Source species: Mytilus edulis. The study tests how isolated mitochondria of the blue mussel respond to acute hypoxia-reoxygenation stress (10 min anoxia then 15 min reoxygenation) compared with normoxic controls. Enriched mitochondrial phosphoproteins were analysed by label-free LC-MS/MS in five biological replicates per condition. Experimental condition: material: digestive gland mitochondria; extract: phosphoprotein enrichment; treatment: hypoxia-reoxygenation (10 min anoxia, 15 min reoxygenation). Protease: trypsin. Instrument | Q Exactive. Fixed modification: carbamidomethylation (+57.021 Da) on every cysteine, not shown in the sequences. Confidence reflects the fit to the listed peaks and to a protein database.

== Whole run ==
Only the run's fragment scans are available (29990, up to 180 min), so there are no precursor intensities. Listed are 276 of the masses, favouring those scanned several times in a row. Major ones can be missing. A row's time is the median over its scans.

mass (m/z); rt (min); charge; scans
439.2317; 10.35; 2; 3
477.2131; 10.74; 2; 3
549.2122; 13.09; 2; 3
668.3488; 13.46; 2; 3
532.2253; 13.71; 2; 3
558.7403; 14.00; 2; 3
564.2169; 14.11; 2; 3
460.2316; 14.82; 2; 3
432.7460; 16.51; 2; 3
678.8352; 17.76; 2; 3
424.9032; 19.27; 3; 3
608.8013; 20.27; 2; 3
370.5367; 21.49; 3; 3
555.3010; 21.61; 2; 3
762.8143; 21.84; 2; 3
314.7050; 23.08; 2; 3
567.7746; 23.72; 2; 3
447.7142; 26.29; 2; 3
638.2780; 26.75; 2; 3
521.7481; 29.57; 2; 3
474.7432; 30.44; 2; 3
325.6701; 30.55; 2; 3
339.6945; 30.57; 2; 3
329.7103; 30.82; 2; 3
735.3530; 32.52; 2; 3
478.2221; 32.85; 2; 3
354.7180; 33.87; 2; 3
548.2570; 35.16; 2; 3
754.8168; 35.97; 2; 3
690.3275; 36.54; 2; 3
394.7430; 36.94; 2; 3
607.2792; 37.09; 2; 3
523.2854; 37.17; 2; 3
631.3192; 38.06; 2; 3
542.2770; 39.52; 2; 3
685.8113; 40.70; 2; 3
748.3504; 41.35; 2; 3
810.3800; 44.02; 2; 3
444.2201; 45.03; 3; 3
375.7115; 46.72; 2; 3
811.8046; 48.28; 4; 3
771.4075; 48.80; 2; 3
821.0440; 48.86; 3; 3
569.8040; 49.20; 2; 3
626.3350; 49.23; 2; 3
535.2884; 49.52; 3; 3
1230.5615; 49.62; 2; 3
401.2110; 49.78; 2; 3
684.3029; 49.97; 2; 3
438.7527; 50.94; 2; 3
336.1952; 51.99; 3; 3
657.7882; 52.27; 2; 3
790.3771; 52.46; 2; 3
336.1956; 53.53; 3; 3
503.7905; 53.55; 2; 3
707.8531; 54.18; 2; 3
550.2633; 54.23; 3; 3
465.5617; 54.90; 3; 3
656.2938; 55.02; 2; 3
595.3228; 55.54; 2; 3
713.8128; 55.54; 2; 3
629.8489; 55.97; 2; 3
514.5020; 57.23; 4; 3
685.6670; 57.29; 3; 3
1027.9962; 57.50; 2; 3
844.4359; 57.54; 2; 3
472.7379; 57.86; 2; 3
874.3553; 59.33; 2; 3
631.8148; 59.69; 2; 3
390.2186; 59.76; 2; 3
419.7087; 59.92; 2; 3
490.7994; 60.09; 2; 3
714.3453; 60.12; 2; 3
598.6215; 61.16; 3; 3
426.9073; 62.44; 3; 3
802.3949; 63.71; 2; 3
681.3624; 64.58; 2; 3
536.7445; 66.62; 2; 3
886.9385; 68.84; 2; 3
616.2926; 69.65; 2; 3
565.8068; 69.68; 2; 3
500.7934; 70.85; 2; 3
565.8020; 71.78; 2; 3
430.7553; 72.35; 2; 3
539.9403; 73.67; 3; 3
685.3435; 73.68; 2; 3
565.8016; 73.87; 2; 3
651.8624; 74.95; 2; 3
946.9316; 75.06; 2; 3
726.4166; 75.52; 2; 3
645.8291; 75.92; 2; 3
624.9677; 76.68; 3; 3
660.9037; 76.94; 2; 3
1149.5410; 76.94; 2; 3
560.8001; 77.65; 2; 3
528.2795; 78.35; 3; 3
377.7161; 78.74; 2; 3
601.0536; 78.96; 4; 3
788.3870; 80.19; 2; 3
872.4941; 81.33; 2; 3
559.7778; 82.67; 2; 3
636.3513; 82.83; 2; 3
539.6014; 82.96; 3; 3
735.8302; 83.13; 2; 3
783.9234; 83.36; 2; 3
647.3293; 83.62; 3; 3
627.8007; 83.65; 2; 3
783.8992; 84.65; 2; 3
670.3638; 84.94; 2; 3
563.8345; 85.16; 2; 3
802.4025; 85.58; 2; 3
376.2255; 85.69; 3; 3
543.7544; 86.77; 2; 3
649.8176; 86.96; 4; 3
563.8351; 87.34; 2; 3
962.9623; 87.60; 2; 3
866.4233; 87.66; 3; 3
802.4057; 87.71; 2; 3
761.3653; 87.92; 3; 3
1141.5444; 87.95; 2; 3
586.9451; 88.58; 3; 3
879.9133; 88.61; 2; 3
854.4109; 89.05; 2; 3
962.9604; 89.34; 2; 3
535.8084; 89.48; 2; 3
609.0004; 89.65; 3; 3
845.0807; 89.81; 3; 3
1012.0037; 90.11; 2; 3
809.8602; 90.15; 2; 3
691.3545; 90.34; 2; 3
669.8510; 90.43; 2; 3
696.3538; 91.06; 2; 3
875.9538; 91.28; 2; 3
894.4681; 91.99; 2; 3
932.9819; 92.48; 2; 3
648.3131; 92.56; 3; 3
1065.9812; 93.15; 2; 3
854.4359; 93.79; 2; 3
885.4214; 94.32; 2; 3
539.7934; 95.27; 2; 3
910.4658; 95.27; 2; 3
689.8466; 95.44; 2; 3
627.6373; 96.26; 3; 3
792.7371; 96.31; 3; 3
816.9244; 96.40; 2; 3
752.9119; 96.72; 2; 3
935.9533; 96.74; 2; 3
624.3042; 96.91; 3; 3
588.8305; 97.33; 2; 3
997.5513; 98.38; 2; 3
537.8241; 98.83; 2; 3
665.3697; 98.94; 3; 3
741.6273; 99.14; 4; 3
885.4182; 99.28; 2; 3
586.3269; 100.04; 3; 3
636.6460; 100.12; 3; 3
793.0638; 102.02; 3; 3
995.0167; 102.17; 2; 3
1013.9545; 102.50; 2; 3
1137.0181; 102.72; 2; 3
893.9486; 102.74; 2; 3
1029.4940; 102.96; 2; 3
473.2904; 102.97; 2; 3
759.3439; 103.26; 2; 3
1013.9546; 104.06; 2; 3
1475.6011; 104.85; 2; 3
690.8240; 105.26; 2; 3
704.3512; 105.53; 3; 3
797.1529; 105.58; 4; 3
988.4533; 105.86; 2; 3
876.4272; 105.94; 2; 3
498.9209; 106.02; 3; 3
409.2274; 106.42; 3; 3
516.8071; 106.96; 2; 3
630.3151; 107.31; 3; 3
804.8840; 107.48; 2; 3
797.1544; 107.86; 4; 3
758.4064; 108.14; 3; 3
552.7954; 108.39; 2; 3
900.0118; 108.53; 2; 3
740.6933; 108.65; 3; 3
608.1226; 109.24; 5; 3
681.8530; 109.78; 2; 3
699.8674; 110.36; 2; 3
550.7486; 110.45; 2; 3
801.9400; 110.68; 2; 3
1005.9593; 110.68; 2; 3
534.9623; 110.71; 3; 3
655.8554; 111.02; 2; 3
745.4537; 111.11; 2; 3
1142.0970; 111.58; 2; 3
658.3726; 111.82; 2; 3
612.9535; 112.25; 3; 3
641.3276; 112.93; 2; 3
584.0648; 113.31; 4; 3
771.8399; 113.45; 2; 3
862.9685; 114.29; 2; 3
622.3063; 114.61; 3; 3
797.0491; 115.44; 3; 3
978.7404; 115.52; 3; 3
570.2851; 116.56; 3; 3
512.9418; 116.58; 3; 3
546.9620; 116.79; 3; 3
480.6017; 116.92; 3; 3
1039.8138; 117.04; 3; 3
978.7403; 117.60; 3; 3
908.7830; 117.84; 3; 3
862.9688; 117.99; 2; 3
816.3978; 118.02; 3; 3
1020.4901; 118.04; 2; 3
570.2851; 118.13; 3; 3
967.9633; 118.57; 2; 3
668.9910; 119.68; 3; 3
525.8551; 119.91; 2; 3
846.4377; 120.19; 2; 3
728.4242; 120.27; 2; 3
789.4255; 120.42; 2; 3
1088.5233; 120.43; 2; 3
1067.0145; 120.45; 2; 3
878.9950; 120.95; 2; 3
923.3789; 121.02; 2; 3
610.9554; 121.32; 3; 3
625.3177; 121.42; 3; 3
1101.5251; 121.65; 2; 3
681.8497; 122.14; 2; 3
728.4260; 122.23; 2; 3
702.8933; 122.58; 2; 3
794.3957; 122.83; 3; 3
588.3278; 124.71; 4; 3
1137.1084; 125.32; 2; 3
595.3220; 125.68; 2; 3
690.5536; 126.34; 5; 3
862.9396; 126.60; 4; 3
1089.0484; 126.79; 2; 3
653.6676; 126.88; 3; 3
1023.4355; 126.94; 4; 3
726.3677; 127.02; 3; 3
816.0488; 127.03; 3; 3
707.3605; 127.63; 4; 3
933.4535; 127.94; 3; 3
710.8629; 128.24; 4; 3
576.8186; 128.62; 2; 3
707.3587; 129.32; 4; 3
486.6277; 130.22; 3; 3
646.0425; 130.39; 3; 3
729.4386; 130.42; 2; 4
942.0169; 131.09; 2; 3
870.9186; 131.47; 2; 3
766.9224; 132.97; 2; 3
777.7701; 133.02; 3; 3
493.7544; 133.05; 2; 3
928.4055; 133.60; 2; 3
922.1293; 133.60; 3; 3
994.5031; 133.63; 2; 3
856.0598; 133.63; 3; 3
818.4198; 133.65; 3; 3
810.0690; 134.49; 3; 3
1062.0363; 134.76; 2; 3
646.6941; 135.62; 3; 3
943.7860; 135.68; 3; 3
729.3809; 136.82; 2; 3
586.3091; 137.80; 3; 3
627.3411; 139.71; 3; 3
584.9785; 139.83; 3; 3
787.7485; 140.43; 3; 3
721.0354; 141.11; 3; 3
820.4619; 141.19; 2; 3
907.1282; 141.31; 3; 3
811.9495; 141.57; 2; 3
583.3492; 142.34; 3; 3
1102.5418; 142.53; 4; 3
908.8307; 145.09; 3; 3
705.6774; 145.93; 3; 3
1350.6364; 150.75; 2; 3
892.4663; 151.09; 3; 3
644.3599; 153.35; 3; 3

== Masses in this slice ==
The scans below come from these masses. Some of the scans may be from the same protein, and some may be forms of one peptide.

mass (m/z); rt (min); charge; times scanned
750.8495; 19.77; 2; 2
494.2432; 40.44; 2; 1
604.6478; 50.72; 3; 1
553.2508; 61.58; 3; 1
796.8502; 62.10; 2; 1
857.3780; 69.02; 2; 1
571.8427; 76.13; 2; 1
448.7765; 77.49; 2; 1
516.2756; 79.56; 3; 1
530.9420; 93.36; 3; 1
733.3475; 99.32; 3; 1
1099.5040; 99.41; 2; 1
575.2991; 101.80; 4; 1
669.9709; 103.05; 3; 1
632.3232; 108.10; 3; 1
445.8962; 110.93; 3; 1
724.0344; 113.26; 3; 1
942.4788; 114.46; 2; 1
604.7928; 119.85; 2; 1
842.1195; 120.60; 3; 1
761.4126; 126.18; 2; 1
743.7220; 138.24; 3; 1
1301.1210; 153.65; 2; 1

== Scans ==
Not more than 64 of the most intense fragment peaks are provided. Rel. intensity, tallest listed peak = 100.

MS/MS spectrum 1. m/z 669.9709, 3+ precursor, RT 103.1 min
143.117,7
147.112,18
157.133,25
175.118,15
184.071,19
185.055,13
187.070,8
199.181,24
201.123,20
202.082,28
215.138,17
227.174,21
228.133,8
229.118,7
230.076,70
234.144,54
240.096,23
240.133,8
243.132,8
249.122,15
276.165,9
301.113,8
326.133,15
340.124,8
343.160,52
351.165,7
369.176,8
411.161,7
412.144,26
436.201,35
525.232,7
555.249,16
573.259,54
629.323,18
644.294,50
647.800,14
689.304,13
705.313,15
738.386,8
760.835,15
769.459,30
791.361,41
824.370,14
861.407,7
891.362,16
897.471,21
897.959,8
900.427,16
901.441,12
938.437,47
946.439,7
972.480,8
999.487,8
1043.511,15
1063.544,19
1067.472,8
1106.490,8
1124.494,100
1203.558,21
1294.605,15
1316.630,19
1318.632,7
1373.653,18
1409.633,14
Best candidate: NDLQQDGIGEFFAHSDSK - firm
Marked peaks: y1 at 147.11 | internal GE at 187.07 | internal DL-CO at 201.12 | a2 at 202.08 | internal GIG at 228.13 | internal DL at 229.12 | b2 at 230.08 | y2 at 234.14 | internal QDG at 301.11 | b3-NH3 at 326.13 | internal HSD at 340.12 | b3 at 343.16 | internal AHSD at 411.16 | y4 at 436.20 | y9-H2O²⁺ at 525.23 | y5-H2O at 555.25 | y5 at 573.26 | y6 at 644.29 | y12²⁺ at 647.80 | y13²⁺ at 705.31 | y14-NH3²⁺ at 760.84 | y7 at 791.36 | y15-H2O²⁺ at 824.37 | y8 at 938.44 | y9 at 1067.47 | y10-H2O at 1106.49 | y10 at 1124.49 | y12 at 1294.61 | y13 at 1409.63

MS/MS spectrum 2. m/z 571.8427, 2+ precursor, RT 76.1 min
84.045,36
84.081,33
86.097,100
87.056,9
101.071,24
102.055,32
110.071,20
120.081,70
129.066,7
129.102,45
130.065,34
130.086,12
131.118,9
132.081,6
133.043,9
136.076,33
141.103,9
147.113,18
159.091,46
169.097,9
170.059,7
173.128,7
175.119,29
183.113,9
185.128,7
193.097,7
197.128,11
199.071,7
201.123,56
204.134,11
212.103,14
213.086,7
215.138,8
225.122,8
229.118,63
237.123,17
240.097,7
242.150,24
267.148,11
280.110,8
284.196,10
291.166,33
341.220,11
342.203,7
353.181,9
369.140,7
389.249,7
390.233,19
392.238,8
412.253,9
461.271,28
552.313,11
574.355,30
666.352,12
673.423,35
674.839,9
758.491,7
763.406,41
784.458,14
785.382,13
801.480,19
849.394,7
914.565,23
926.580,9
Best candidate: VELQVIAVSGK - firm
Marked peaks: E-H2O immonium at 84.05 | K-NH3 immonium at 84.08 | L/I immonium at 86.10 | Q immonium at 101.07 | E immonium at 102.06 | y1-H2O at 129.10 | y1-NH3 at 130.09 | y1 at 147.11 | a2 at 201.12 | y2 at 204.13 | b2 at 229.12 | internal VIA at 284.20 | y3 at 291.17 | internal LQV at 341.22 | b3 at 342.20 | y4 at 390.23 | y8-H2O²⁺ at 392.24 | internal QVIA at 412.25 | y5 at 461.27 | y6 at 574.36 | y7 at 673.42 | y8-NH3 at 784.46 | y8 at 801.48 | y9 at 914.57
Looks chimeric with: QEQSCWEPNYTIR [z=3] - y1 at 175.12 | y3 at 389.25 | y4 at 552.31 | y5 at 666.35 | y6 at 763.41

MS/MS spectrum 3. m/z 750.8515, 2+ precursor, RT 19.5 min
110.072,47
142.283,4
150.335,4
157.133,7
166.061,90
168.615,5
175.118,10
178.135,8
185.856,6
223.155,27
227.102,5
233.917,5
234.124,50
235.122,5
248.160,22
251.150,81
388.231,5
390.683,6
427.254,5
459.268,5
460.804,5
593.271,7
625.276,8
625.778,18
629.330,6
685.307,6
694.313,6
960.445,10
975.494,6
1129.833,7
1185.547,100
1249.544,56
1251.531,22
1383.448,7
Best candidate: IHPESQDM(+15.99)SANVR via the M+1 peak - fair
Marked peaks: H immonium at 110.07 | y1 at 175.12 | a2 at 223.16 | b2 at 251.15 | y3 at 388.23 | y4 at 459.27 | y11²⁺ at 625.28 | y11²⁺ iso1 at 625.78 | y11-CH4SO at 1185.55 | y11 at 1249.54

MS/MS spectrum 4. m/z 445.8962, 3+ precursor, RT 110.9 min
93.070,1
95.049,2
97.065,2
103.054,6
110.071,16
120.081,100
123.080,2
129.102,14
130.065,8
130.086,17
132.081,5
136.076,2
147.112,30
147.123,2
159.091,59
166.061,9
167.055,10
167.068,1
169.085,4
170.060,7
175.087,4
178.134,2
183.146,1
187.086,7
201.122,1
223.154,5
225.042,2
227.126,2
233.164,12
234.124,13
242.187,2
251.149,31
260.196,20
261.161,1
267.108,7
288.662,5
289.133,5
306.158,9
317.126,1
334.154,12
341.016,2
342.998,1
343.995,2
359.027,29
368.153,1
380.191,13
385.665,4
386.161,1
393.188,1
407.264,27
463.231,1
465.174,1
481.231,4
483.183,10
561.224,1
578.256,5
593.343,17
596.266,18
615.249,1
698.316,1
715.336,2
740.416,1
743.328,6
Best candidate: LHETDFWFLK - firm
Marked peaks: H immonium at 110.07 | F immonium at 120.08 | y1-H2O at 129.10 | y1-NH3 at 130.09 | y1 at 147.11 | W immonium at 159.09 | a2 at 223.15 | internal FL-CO at 233.16 | y2-H2O at 242.19 | b2 at 251.15 | y2 at 260.20 | internal FL at 261.16 | internal HE at 267.11 | y4-NH3²⁺ at 288.66 | internal FW-CO at 306.16 | internal FW at 334.15 | internal HET at 368.15 | b3 at 380.19 | y3 at 407.26 | b4-H2O at 463.23 | internal HETD at 483.18 | b5-H2O at 578.26 | y4 at 593.34 | b5 at 596.27 | a6 at 715.34 | y5 at 740.42 | b6 at 743.33

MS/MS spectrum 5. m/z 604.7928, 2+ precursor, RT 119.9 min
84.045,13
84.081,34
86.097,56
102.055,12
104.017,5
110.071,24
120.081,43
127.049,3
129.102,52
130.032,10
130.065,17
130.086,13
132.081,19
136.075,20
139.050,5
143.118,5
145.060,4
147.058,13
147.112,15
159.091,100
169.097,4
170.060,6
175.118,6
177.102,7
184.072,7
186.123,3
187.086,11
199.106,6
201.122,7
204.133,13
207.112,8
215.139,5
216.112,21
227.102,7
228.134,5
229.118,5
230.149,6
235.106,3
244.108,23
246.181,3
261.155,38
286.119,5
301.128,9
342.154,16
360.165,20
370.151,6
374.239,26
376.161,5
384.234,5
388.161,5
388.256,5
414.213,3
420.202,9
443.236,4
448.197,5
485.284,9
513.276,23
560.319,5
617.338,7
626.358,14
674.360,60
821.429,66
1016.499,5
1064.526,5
Best candidate: GSGWFGGWLGGK - good
Marked peaks: K-NH3 immonium at 84.08 | L/I immonium at 86.10 | F immonium at 120.08 | b2-H2O at 127.05 | y1-H2O at 129.10 | y1-NH3 at 130.09 | b2 at 145.06 | y1 at 147.11 | W immonium at 159.09 | b3-H2O at 184.07 | y2-H2O at 186.12 | y2 at 204.13 | internal GW-CO at 216.11 | internal LGG at 228.13 | internal GW at 244.11 | y3 at 261.16 | internal GGW at 301.13 | a4 at 360.17 | b4-H2O at 370.15 | y4 at 374.24 | b4 at 388.16 | internal GGWL at 414.21 | internal GWFG at 448.20 | y5 at 560.32 | y6 at 617.34 | y7 at 674.36 | y8 at 821.43 | y10 at 1064.53

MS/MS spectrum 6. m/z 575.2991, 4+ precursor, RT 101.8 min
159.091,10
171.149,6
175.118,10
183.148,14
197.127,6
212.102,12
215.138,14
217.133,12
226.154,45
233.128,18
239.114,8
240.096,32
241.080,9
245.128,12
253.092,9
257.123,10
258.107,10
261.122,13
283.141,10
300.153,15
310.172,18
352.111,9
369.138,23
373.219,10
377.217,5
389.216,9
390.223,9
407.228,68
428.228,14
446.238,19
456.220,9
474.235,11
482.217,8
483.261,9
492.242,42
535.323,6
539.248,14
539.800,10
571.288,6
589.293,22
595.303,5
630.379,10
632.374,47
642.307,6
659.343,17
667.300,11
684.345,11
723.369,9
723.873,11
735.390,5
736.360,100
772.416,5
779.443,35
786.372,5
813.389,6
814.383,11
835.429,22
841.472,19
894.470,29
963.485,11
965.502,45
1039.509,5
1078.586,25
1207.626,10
Best candidate: KFTDPFVQQELADFPKPYK - firm
Marked peaks: internal PF-CO at 217.13 | internal PK at 226.15 | internal PY-CO at 233.13 | internal QE-H2O at 240.10 | internal PF at 245.13 | internal QQ at 257.12 | internal QE at 258.11 | internal PY at 261.12 | internal LAD at 300.15 | y2 at 310.17 | internal FPK at 373.22 | b3 at 377.22 | y3-H2O at 389.22 | y6²⁺ at 390.22 | y3 at 407.23 | b4-H2O at 474.24 | y8²⁺ at 483.26 | b4 at 492.24 | y4 at 535.32 | y9²⁺ at 539.80 | b5-H2O at 571.29 | b5 at 589.29 | y10-H2O²⁺ at 595.30 | y5 at 632.37 | y11-H2O²⁺ at 659.34 | y12-H2O²⁺ at 723.37 | y12-NH3²⁺ at 723.87 | b6 at 736.36 | y6 at 779.44 | b7 at 835.43 | y7 at 894.47 | b8 at 963.49 | y8 at 965.50 | y9 at 1078.59 | y10 at 1207.63

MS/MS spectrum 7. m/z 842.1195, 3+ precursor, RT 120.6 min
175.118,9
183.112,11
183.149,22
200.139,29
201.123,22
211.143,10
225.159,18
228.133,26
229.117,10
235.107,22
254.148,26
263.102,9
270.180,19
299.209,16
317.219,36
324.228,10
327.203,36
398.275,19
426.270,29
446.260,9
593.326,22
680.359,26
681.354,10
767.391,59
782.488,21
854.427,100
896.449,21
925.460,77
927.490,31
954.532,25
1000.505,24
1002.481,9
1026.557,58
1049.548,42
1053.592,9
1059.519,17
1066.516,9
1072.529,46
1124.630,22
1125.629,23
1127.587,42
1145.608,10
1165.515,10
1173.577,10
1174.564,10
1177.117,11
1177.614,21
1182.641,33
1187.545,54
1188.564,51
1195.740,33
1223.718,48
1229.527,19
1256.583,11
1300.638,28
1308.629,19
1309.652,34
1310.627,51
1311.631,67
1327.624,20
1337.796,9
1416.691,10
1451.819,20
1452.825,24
Best candidate: GLVGVVTRPTSGVIDFASSSFEGIK via the M+1 peak - firm
Marked peaks: internal VT-H2O at 183.11 | internal VT at 201.12 | internal ID at 229.12 | internal SF at 235.11 | internal DF at 263.10 | b3 at 270.18 | y3-H2O at 299.21 | y3 at 317.22 | b4 at 327.20 | a5 at 398.28 | b5 at 426.27 | y4 at 446.26 | y5 at 593.33 | y6 at 680.36 | y7 at 767.39 | b8 at 782.49 | y8 at 854.43 | y9 at 925.46 | y20²⁺ at 1049.55 | y10 at 1072.53 | b12 at 1124.63 | b12 iso1 at 1125.63 | y22²⁺ at 1127.59 | y23²⁺ at 1177.12 | y23²⁺ iso1 at 1177.61 | y11 at 1187.55 | b13 at 1223.72 | y12 at 1300.64 | b15 at 1451.82 | b15 iso1 at 1452.83

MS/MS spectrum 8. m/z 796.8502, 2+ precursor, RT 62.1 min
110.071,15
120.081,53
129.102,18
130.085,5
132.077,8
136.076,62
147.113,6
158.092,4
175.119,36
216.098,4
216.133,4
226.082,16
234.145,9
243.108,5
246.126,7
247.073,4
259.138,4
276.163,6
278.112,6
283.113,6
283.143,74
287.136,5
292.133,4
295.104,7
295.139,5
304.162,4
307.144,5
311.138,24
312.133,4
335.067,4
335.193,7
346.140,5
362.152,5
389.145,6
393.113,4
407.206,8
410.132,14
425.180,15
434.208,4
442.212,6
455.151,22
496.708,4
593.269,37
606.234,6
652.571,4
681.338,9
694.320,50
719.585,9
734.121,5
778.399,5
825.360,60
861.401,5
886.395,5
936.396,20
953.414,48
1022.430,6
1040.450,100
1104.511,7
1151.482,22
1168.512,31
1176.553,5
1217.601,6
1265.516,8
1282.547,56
Best candidate: FYNQSQMTGEMTR - good
Marked peaks: F immonium at 120.08 | Y immonium at 136.08 | y1-NH3 at 158.09 | y1 at 175.12 | internal QS at 216.10 | internal NQ at 243.11 | y2-NH3 at 259.14 | y2 at 276.16 | internal YN at 278.11 | a2 at 283.14 | b2 at 311.14 | y3 at 407.21 | b3 at 425.18 | y5 at 593.27 | y6 at 694.32 | y7 at 825.36 | y8-NH3 at 936.40 | y8 at 953.41 | y9-H2O at 1022.43 | y9 at 1040.45 | y10-NH3 at 1151.48 | y10 at 1168.51 | y11-NH3 at 1265.52 | y11 at 1282.55

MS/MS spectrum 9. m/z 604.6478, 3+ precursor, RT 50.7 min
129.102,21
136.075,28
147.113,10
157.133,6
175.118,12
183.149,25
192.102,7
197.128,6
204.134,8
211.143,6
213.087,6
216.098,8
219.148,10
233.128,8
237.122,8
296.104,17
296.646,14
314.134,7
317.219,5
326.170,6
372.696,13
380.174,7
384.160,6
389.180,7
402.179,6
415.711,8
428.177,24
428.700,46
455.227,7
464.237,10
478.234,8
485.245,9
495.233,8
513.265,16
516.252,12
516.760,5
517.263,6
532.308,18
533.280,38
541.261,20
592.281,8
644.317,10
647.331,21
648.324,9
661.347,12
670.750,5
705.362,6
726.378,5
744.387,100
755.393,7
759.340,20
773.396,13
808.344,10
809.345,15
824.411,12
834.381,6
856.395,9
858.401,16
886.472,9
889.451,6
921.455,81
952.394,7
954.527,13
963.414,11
Best candidate: YTHKNDVPIPDTNIGK - firm
Marked peaks: y1-H2O at 129.10 | Y immonium at 136.08 | y1 at 147.11 | y2 at 204.13 | a2 at 237.12 | internal PDT at 314.13 | y3 at 317.22 | internal IPD at 326.17 | y7²⁺ at 372.70 | b6²⁺ at 380.17 | b3-H2O at 384.16 | b3 at 402.18 | internal PDTN at 428.18 | b8²⁺ at 478.23 | internal HKND at 495.23 | y5 at 532.31 | internal PDTNI at 541.26 | b5 at 644.32 | y6 at 647.33 | y7-H2O at 726.38 | y7 at 744.39 | b6 at 759.34 | b15-H2O²⁺ at 824.41 | b7 at 858.40 | y9 at 954.53

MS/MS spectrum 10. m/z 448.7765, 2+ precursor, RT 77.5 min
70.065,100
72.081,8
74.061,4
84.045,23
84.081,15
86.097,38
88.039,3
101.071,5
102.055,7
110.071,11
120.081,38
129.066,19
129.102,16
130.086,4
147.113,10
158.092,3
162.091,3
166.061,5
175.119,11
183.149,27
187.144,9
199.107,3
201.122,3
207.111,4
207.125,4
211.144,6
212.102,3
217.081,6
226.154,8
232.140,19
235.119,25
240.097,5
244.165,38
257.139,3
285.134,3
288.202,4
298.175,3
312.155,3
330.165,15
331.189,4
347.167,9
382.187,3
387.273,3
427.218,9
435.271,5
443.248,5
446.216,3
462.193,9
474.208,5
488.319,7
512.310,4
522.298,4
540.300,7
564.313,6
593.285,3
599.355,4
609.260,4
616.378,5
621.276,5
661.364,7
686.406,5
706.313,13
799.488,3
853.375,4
Best candidate: TDLLPLPK - good; or PLSELIPK - speculative
Different peptides fit this precursor.
Marked peaks (top candidate): P immonium at 70.07 | a1 at 74.06 | K-NH3 immonium at 84.08 | L/I immonium at 86.10 | D immonium at 88.04 | y1-H2O at 129.10 | y1-NH3 at 130.09 | y1 at 147.11 | b2 at 217.08 | y2-H2O at 226.15 | y2 at 244.17 | b3-H2O at 312.16 | b3 at 330.17 | b4 at 443.25 | a5 at 512.31 | b5 at 540.30
Looks chimeric with: EQPHFPFDDGR [z=3] - y1 at 175.12 | y2 at 232.14 | y3 at 347.17 | y4 at 462.19 | y5 at 609.26 | y6 at 706.31

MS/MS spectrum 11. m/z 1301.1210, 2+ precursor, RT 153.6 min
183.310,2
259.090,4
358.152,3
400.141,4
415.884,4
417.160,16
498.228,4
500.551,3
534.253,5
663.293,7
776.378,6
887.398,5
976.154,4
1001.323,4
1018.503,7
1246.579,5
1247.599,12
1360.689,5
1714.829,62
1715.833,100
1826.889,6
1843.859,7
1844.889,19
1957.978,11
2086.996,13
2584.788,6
Best candidate: TGEEVELEPEEILDELIEEETR - good
Marked peaks: b4 at 417.16 | y4 at 534.25 | y5 at 663.29 | y6 at 776.38 | b8 at 887.40 | y8 at 1018.50 | y14 at 1714.83 | y14 iso1 at 1715.83

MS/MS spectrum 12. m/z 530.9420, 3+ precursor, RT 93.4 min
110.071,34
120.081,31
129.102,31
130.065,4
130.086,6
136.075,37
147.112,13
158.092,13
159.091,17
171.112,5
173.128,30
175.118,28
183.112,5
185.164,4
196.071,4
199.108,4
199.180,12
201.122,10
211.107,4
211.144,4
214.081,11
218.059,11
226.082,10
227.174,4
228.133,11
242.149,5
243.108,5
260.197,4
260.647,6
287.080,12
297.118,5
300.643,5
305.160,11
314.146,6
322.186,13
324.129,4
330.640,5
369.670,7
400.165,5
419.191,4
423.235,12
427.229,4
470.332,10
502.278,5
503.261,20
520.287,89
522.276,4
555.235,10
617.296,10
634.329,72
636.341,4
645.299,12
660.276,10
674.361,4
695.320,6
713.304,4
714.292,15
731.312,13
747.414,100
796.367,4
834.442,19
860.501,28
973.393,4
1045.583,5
Best candidate: GCSLQNAILNPTFR - firm
Marked peaks: F immonium at 120.08 | y1-NH3 at 158.09 | internal PT-CO at 171.11 | internal SL-CO at 173.13 | y1 at 175.12 | internal SL-H2O at 183.11 | internal PT at 199.11 | internal IL-CO at 199.18 | internal SL at 201.12 | b2 at 218.06 | internal IL at 227.17 | internal LN at 228.13 | internal LQ at 242.15 | internal QN at 243.11 | y4²⁺ at 260.65 | b3-H2O at 287.08 | y2-NH3 at 305.16 | internal QNA at 314.15 | y2 at 322.19 | b4-H2O at 400.17 | y3 at 423.24 | internal LQNA at 427.23 | y4-H2O at 502.28 | y4-NH3 at 503.26 | y4 at 520.29 | y5 at 634.33 | b6 at 660.28 | b7-H2O at 713.30 | b7-NH3 at 714.29 | b7 at 731.31 | y6 at 747.41 | y7 at 860.50 | y9 at 1045.58

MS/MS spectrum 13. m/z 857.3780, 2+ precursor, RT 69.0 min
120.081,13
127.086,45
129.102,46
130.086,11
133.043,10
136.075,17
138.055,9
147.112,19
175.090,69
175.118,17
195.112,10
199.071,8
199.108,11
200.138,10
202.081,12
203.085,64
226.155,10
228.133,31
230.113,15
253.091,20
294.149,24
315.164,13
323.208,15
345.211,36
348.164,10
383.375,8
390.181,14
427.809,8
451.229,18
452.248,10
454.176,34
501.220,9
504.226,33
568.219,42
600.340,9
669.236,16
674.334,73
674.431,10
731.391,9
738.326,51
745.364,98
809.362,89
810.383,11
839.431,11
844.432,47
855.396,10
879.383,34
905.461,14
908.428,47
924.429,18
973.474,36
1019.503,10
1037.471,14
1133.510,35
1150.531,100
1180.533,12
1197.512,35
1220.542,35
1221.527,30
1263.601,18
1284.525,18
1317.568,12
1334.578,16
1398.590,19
Best candidate: AMLNSCEVAGLNCM(+15.99)K - firm
Marked peaks: y1-H2O at 129.10 | y1-NH3 at 130.09 | C(cam) immonium at 133.04 | y1 at 147.11 | a2 at 175.09 | b2 at 203.09 | internal VAG at 228.13 | y2 at 294.15 | internal LNS at 315.16 | y3-CH4SO at 390.18 | y3 at 454.18 | y4-CH4SO at 504.23 | y4 at 568.22 | y6 at 738.33 | y7-CH4SO at 745.36 | y7 at 809.36 | y8-CH4SO at 844.43 | y8 at 908.43 | y9-CH4SO at 973.47 | y9 at 1037.47 | y10-CH4SO at 1133.51 | y10 at 1197.51 | y11-CH4SO at 1220.54 | y11 at 1284.53 | y12-CH4SO at 1334.58 | y12 at 1398.59

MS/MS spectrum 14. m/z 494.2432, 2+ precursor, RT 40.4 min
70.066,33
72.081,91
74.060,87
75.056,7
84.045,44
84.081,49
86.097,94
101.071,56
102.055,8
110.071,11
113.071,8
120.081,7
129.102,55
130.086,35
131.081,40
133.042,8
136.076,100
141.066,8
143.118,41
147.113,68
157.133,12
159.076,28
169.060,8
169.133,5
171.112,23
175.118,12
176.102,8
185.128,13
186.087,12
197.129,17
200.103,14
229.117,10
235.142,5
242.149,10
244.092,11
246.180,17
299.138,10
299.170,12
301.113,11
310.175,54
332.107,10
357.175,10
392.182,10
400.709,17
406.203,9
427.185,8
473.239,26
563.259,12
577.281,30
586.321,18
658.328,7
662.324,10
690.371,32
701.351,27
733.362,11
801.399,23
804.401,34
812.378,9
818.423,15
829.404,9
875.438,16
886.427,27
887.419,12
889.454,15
Best candidate: TGQDLYYK - firm
Marked peaks: a1 at 74.06 | Q-NH3 immonium at 84.05 | K-NH3 immonium at 84.08 | L/I immonium at 86.10 | Q immonium at 101.07 | y1-H2O at 129.10 | y1-NH3 at 130.09 | a2 at 131.08 | Y immonium at 136.08 | b2-H2O at 141.07 | y1 at 147.11 | b2 at 159.08 | internal GQ at 186.09 | internal DL at 229.12 | internal QD at 244.09 | internal GQD at 301.11 | y2 at 310.18 | internal QDL at 357.18 | internal DLY at 392.18 | y6-H2O²⁺ at 406.20 | y3 at 473.24 | y4 at 586.32 | y5 at 701.35 | y6-NH3 at 812.38 | y6 at 829.40 | y7 at 886.43

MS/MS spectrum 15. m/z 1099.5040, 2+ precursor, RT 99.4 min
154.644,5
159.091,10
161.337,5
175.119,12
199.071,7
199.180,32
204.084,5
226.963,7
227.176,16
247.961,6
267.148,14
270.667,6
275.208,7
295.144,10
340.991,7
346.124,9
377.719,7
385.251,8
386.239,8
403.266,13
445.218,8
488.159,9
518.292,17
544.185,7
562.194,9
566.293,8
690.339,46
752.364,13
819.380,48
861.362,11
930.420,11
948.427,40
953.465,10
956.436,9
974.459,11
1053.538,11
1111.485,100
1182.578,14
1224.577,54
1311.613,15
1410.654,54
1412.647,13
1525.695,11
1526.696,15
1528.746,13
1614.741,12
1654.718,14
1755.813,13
Best candidate: LLSETEDWLYEEGDDQKK - good
Marked peaks: W immonium at 159.09 | a2 at 199.18 | b2 at 227.18 | y2 at 275.21 | internal TED at 346.12 | y3-NH3 at 386.24 | y3 at 403.27 | y4 at 518.29 | y6 at 690.34 | y7 at 819.38 | y8-H2O at 930.42 | y8 at 948.43 | b8-H2O at 956.44 | b8 at 974.46 | y9 at 1111.49 | y10 at 1224.58 | y11 at 1410.65 | y12 at 1525.70 | y12 iso1 at 1526.70 | y13 at 1654.72

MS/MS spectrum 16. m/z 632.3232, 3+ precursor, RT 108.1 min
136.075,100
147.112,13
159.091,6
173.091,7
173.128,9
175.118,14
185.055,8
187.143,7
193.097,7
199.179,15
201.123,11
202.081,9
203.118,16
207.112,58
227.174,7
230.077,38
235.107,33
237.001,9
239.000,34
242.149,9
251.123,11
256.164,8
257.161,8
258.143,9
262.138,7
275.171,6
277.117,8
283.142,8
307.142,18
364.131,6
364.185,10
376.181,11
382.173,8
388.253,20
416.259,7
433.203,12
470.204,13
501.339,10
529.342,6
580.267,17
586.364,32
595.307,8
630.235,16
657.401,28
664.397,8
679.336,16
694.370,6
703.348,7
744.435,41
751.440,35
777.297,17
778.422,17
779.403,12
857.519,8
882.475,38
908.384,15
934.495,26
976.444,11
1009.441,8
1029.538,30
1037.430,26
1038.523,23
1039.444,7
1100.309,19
Best candidate: MDRTQFEELSAGLLQR via the M+1 peak - firm
Marked peaks: y1 at 175.12 | y3 at 416.26 | y4 at 529.34 | y5 at 586.36 | y6 at 657.40 | y7 at 744.44 | y8 at 857.52 | b7 at 908.38 | a8 at 1009.44 | b8 at 1037.43

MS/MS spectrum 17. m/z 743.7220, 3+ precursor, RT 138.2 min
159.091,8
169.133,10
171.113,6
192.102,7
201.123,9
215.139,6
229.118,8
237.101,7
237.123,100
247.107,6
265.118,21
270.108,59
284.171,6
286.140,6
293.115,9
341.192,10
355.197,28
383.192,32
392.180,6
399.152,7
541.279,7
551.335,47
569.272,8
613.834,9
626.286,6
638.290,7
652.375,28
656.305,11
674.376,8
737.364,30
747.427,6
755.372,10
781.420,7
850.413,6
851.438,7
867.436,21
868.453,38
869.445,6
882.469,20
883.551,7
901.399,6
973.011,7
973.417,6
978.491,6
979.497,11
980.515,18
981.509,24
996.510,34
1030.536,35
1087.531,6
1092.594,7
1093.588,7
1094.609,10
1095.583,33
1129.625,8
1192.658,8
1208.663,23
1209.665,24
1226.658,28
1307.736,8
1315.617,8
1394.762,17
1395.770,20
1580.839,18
Best candidate: TYPGDIWSVIVNTETPIGHK via the M+2 peak - firm
Marked peaks: W immonium at 159.09 | internal IG at 171.11 | internal DI-CO at 201.12 | internal DI at 229.12 | a2 at 237.12 | b2-H2O at 247.11 | b2 at 265.12 | internal PGD at 270.11 | y2 at 284.17 | internal GDI at 286.14 | y3 at 341.19 | internal PGDI at 383.19 | y5 at 551.34 | internal PGDIW at 569.27 | y6 at 652.38 | internal PGDIWS at 656.31 | y7 at 781.42 | y8 at 882.47 | y18-H2O²⁺ at 973.01 | y9-H2O at 978.49 | y9-NH3 at 979.50 | y9 at 996.51 | y10 at 1095.58 | y11 at 1208.66 | y11 iso1 at 1209.67 | y12 at 1307.74 | y13 at 1394.76 | y13 iso1 at 1395.77 | y14 at 1580.84

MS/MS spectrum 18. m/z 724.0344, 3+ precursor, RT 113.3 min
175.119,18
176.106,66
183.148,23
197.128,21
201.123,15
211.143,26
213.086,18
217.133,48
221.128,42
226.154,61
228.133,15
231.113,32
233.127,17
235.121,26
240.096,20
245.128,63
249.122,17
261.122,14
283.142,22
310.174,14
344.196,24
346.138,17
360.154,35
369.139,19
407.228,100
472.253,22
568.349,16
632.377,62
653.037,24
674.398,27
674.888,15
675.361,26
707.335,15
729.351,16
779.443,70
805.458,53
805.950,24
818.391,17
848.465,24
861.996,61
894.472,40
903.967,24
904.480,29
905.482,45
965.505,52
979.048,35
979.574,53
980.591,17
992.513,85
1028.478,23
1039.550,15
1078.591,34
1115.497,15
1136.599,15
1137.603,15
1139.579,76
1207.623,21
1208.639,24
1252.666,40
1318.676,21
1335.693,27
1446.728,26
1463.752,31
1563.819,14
Relative to scan 6, this peptide measures about 128.09 Da lighter. The peaks in common include scan 6's y2, y3, y5, y6, y7, y8, y9 and y10. Moved by the same mass: that scan's b7 to 707.34 (b6 here).
Best candidate: FTDPFVQQELADFPKPYK - firm
Marked peaks: a2 at 221.13 | b2-H2O at 231.11 | b2 at 249.12 | y2 at 310.17 | internal PFV at 344.20 | b3-H2O at 346.14 | internal DPF at 360.15 | y3 at 407.23 | internal PFVQ at 472.25 | y5 at 632.38 | b6 at 707.34 | internal PFVQQE at 729.35 | y6 at 779.44 | y7 at 894.47 | y15²⁺ at 903.97 | y8 at 965.51 | y9 at 1078.59 | y10 at 1207.62 | y11-NH3 at 1318.68 | y11 at 1335.69 | y12-NH3 at 1446.73 | y12 at 1463.75

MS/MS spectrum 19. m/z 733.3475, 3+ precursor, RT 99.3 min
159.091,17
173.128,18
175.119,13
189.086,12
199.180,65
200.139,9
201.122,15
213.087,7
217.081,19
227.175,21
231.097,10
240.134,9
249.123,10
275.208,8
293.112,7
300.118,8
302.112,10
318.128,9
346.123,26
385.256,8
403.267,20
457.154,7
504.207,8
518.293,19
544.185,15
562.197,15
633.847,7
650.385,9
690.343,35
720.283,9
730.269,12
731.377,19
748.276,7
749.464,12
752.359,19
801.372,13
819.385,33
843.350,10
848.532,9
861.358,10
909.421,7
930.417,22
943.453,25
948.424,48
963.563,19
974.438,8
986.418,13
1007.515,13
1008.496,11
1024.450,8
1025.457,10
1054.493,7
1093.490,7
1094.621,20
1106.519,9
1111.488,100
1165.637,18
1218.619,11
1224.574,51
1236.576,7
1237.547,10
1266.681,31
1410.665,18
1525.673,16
Same neutral mass as scan 15, in a different charge state and at about the same time. Shared peaks include scan 15's y4, y6, y7, y8, y9, y10, y11 and y12.
Best candidate: LLSETEDWLYEEGDDQKK - good
Marked peaks: W immonium at 159.09 | internal SE-CO at 189.09 | a2 at 199.18 | internal ET-H2O at 213.09 | internal SE at 217.08 | b2 at 227.18 | internal ET at 231.10 | y2 at 275.21 | internal YE at 293.11 | internal SET-H2O at 300.12 | internal DW at 302.11 | internal SET at 318.13 | internal TED at 346.12 | y3-H2O at 385.26 | y3 at 403.27 | y4 at 518.29 | y6 at 690.34 | y7-H2O at 801.37 | y7 at 819.39 | y8-H2O at 930.42 | y8 at 948.42 | b8 at 974.44 | y16²⁺ at 986.42 | y9-H2O at 1093.49 | y9 at 1111.49 | y10 at 1224.57 | y11 at 1410.67 | y12 at 1525.67
Looks chimeric with: TVTAMDVVYALKR [z=2] - y1 at 175.12 | b2 at 201.12 | y6 at 749.46 | y7 at 848.53 | y8 at 963.56 | y10 at 1165.64 | y11 at 1266.68

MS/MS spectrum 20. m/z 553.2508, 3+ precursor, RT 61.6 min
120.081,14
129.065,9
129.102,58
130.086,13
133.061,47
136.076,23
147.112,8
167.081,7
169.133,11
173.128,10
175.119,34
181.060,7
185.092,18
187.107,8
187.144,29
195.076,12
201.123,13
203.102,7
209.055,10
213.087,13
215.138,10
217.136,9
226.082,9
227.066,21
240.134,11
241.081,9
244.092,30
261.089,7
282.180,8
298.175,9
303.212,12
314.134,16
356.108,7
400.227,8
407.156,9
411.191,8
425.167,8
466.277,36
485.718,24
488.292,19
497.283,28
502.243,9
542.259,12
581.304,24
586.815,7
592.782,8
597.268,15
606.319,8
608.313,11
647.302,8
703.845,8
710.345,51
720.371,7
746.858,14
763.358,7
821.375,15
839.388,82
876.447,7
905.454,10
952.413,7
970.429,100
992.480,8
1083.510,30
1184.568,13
Best candidate: DQETTLMEEDYKR - firm
Marked peaks: Y immonium at 136.08 | y1 at 175.12 | internal TT-H2O at 185.09 | internal TL-CO at 187.14 | internal TT at 203.10 | internal TL at 215.14 | b2-H2O at 226.08 | b2-NH3 at 227.07 | b2 at 244.09 | internal ME at 261.09 | y2 at 303.21 | b3-NH3 at 356.11 | y6-H2O²⁺ at 411.19 | y3 at 466.28 | y7²⁺ at 485.72 | y8²⁺ at 542.26 | y4 at 581.30 | y9²⁺ at 592.78 | y5 at 710.35 | y6-H2O at 821.38 | y6 at 839.39 | y7-H2O at 952.41 | y7 at 970.43 | y8 at 1083.51 | y9 at 1184.57

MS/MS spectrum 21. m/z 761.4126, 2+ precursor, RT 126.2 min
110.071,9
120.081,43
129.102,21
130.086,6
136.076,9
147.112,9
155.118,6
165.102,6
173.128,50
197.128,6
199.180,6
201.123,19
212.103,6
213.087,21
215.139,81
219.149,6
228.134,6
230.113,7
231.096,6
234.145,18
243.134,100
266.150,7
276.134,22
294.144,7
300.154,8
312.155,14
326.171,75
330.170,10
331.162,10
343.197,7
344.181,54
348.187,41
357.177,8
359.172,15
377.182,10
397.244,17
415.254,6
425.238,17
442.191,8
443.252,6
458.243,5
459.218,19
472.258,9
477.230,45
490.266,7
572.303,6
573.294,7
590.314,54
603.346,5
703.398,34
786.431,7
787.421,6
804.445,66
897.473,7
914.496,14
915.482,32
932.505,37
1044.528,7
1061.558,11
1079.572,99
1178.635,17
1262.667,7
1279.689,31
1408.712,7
Best candidate: IETVFQTLLENSK - firm
Marked peaks: F immonium at 120.08 | y1-H2O at 129.10 | y1-NH3 at 130.09 | y1 at 147.11 | internal TV-CO at 173.13 | internal TV at 201.12 | internal QT-H2O at 212.10 | internal ET-H2O at 213.09 | a2 at 215.14 | internal QT at 230.11 | internal ET at 231.10 | y2 at 234.15 | b2 at 243.13 | internal FQ at 276.13 | b3-H2O at 326.17 | y3-NH3 at 331.16 | y6-H2O²⁺ at 343.20 | b3 at 344.18 | y3 at 348.19 | internal LEN at 357.18 | internal FQT-H2O at 359.17 | internal FQT at 377.18 | a4 at 415.25 | b4-H2O at 425.24 | b4 at 443.25 | y8-NH3²⁺ at 458.24 | y4-H2O at 459.22 | y4 at 477.23 | internal FQTL at 490.27 | b5-H2O at 572.30 | b5 at 590.31 | y6 at 703.40 | y7-H2O at 786.43 | y7-NH3 at 787.42 | y7 at 804.45 | b8-H2O at 914.50 | b8-NH3 at 915.48 | b8 at 932.51 | y9-H2O at 1061.56 | y9 at 1079.57 | y10 at 1178.64 | y11-NH3 at 1262.67 | y11 at 1279.69

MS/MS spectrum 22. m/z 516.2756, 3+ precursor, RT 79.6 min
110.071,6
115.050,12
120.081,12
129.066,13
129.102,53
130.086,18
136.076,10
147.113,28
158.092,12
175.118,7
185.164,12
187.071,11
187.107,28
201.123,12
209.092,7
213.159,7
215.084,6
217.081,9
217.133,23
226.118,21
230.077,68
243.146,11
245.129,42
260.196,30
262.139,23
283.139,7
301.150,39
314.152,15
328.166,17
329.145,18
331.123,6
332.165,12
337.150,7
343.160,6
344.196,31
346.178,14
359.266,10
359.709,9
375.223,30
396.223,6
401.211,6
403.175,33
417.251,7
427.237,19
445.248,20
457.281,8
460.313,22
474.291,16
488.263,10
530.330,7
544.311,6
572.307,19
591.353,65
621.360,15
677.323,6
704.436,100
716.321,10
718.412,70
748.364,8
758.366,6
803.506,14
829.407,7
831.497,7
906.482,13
Best candidate: AGESENKIPFVLDK - firm
Marked peaks: F immonium at 120.08 | b2 at 129.07 | y1-H2O at 129.10 | y1-NH3 at 130.09 | y1 at 147.11 | y2 at 262.14 | internal SEN at 331.12 | internal PFV at 344.20 | y6²⁺ at 359.71 | y3 at 375.22 | internal IPFV at 457.28 | y4 at 474.29 | internal PFVLD at 572.31 | y5 at 621.36 | b7 at 716.32 | y6 at 718.41 | b8 at 829.41 | y7 at 831.50

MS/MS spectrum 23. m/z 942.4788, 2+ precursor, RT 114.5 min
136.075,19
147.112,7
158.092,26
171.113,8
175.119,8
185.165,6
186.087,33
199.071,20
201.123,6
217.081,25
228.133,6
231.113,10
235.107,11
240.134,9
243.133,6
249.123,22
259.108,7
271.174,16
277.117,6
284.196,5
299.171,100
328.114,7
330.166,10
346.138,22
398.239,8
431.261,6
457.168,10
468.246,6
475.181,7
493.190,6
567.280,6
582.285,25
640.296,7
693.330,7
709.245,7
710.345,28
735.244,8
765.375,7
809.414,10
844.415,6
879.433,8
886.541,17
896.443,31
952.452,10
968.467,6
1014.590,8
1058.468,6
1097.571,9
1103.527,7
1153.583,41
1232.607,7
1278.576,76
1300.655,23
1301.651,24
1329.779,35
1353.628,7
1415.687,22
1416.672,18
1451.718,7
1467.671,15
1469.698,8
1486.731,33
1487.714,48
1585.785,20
Best candidate: NALVADFGSLSVQNSFSK - firm
Marked peaks: y1 at 147.11 | a2 at 158.09 | internal VA at 171.11 | b2 at 186.09 | internal SL at 201.12 | internal VQ at 228.13 | internal SF at 235.11 | a3 at 271.17 | internal ALV at 284.20 | b3 at 299.17 | b4 at 398.24 | y4 at 468.25 | b6-NH3 at 567.28 | y5 at 582.29 | y6 at 710.35 | y7 at 809.41 | y8 at 896.44 | y11 at 1153.58 | y12 at 1300.66 | y12 iso1 at 1301.65 | y13 at 1415.69 | y14-NH3 at 1469.70 | y14 at 1486.73 | y15 at 1585.79

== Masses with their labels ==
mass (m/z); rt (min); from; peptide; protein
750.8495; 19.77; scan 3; IHPESQDM(+15.99)SANVR via the M+1 peak (uncertain); VPS13A_C (A0A8S3SSJ1), if the peptide is right
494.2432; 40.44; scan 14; TGQDLYYK; VPS13A_C (A0A8S3SSJ1)
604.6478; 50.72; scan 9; YTHKNDVPIPDTNIGK; HSPA4 (A0A8S3UTD7)
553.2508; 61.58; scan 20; DQETTLMEEDYKR; VPS13A_C (A0A8S3SSJ1)
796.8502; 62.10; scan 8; FYNQSQMTGEMTR; VPS13A_C (A0A8S3SSJ1)
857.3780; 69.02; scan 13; AMLNSCEVAGLNCM(+15.99)K; HSPA4 (A0A8S3UTD7)
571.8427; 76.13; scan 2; VELQVIAVSGK; VPS13A_C (A0A8S3SSJ1)
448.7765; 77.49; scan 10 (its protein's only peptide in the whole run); TDLLPLPK; G-protein coupled receptors family 1 profile domain-containing protein (A0A8S3Q7M0) (rests on one peptide)
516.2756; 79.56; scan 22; AGESENKIPFVLDK; VPS13A_C (A0A8S3SSJ1)
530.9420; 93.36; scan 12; GCSLQNAILNPTFR; HSPA4 (A0A8S3UTD7)
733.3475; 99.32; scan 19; LLSETEDWLYEEGDDQKK; HSPA4 (A0A8S3UTD7)
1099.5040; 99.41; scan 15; LLSETEDWLYEEGDDQKK; HSPA4 (A0A8S3UTD7)
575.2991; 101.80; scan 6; KFTDPFVQQELADFPKPYK; a variant or close relative of HSPA4 (A0A8S3UTD7)
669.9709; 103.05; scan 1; NDLQQDGIGEFFAHSDSK; VPS13A_C (A0A8S3SSJ1)
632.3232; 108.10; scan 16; MDRTQFEELSAGLLQR via the M+1 peak; HSPA4 (A0A8S3UTD7)
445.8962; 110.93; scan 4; LHETDFWFLK; VPS13A_C (A0A8S3SSJ1)
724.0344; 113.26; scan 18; FTDPFVQQELADFPKPYK; a variant or close relative of HSPA4 (A0A8S3UTD7)
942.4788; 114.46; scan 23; NALVADFGSLSVQNSFSK; VPS13A_C (A0A8S3SSJ1)
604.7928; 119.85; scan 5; GSGWFGGWLGGK; VPS13A_C (A0A8S3SSJ1)
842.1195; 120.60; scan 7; GLVGVVTRPTSGVIDFASSSFEGIK via the M+1 peak; VPS13A_C (A0A8S3SSJ1)
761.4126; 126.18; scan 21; IETVFQTLLENSK; HSPA4 (A0A8S3UTD7)
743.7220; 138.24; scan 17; TYPGDIWSVIVNTETPIGHK via the M+2 peak; VPS13A_C (A0A8S3SSJ1)
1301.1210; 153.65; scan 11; TGEEVELEPEEILDELIEEETR; VPS13A_C (A0A8S3SSJ1)

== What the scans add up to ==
- Scans 1, 2, 4, 5, 7, 8, 11, 14, 17, 20, 22 and 23: 12 peptides of VPS13A_C (MEDL_35130, A0A8S3SSJ1). These scans cover residues 21-32, 592-623, 782-792, 1070-1101, 1355-1374, 1593-1600, 1886-1903, 2084-2096, 2180-2192 and 2333-2357 of its 2539 residues. Scan 3 may belong here too.
- Scans 6, 9, 12, 13, 15, 16, 18, 19 and 21: 8 peptides of HSPA4 (MEDL_61078, A0A8S3UTD7) or of its close relatives.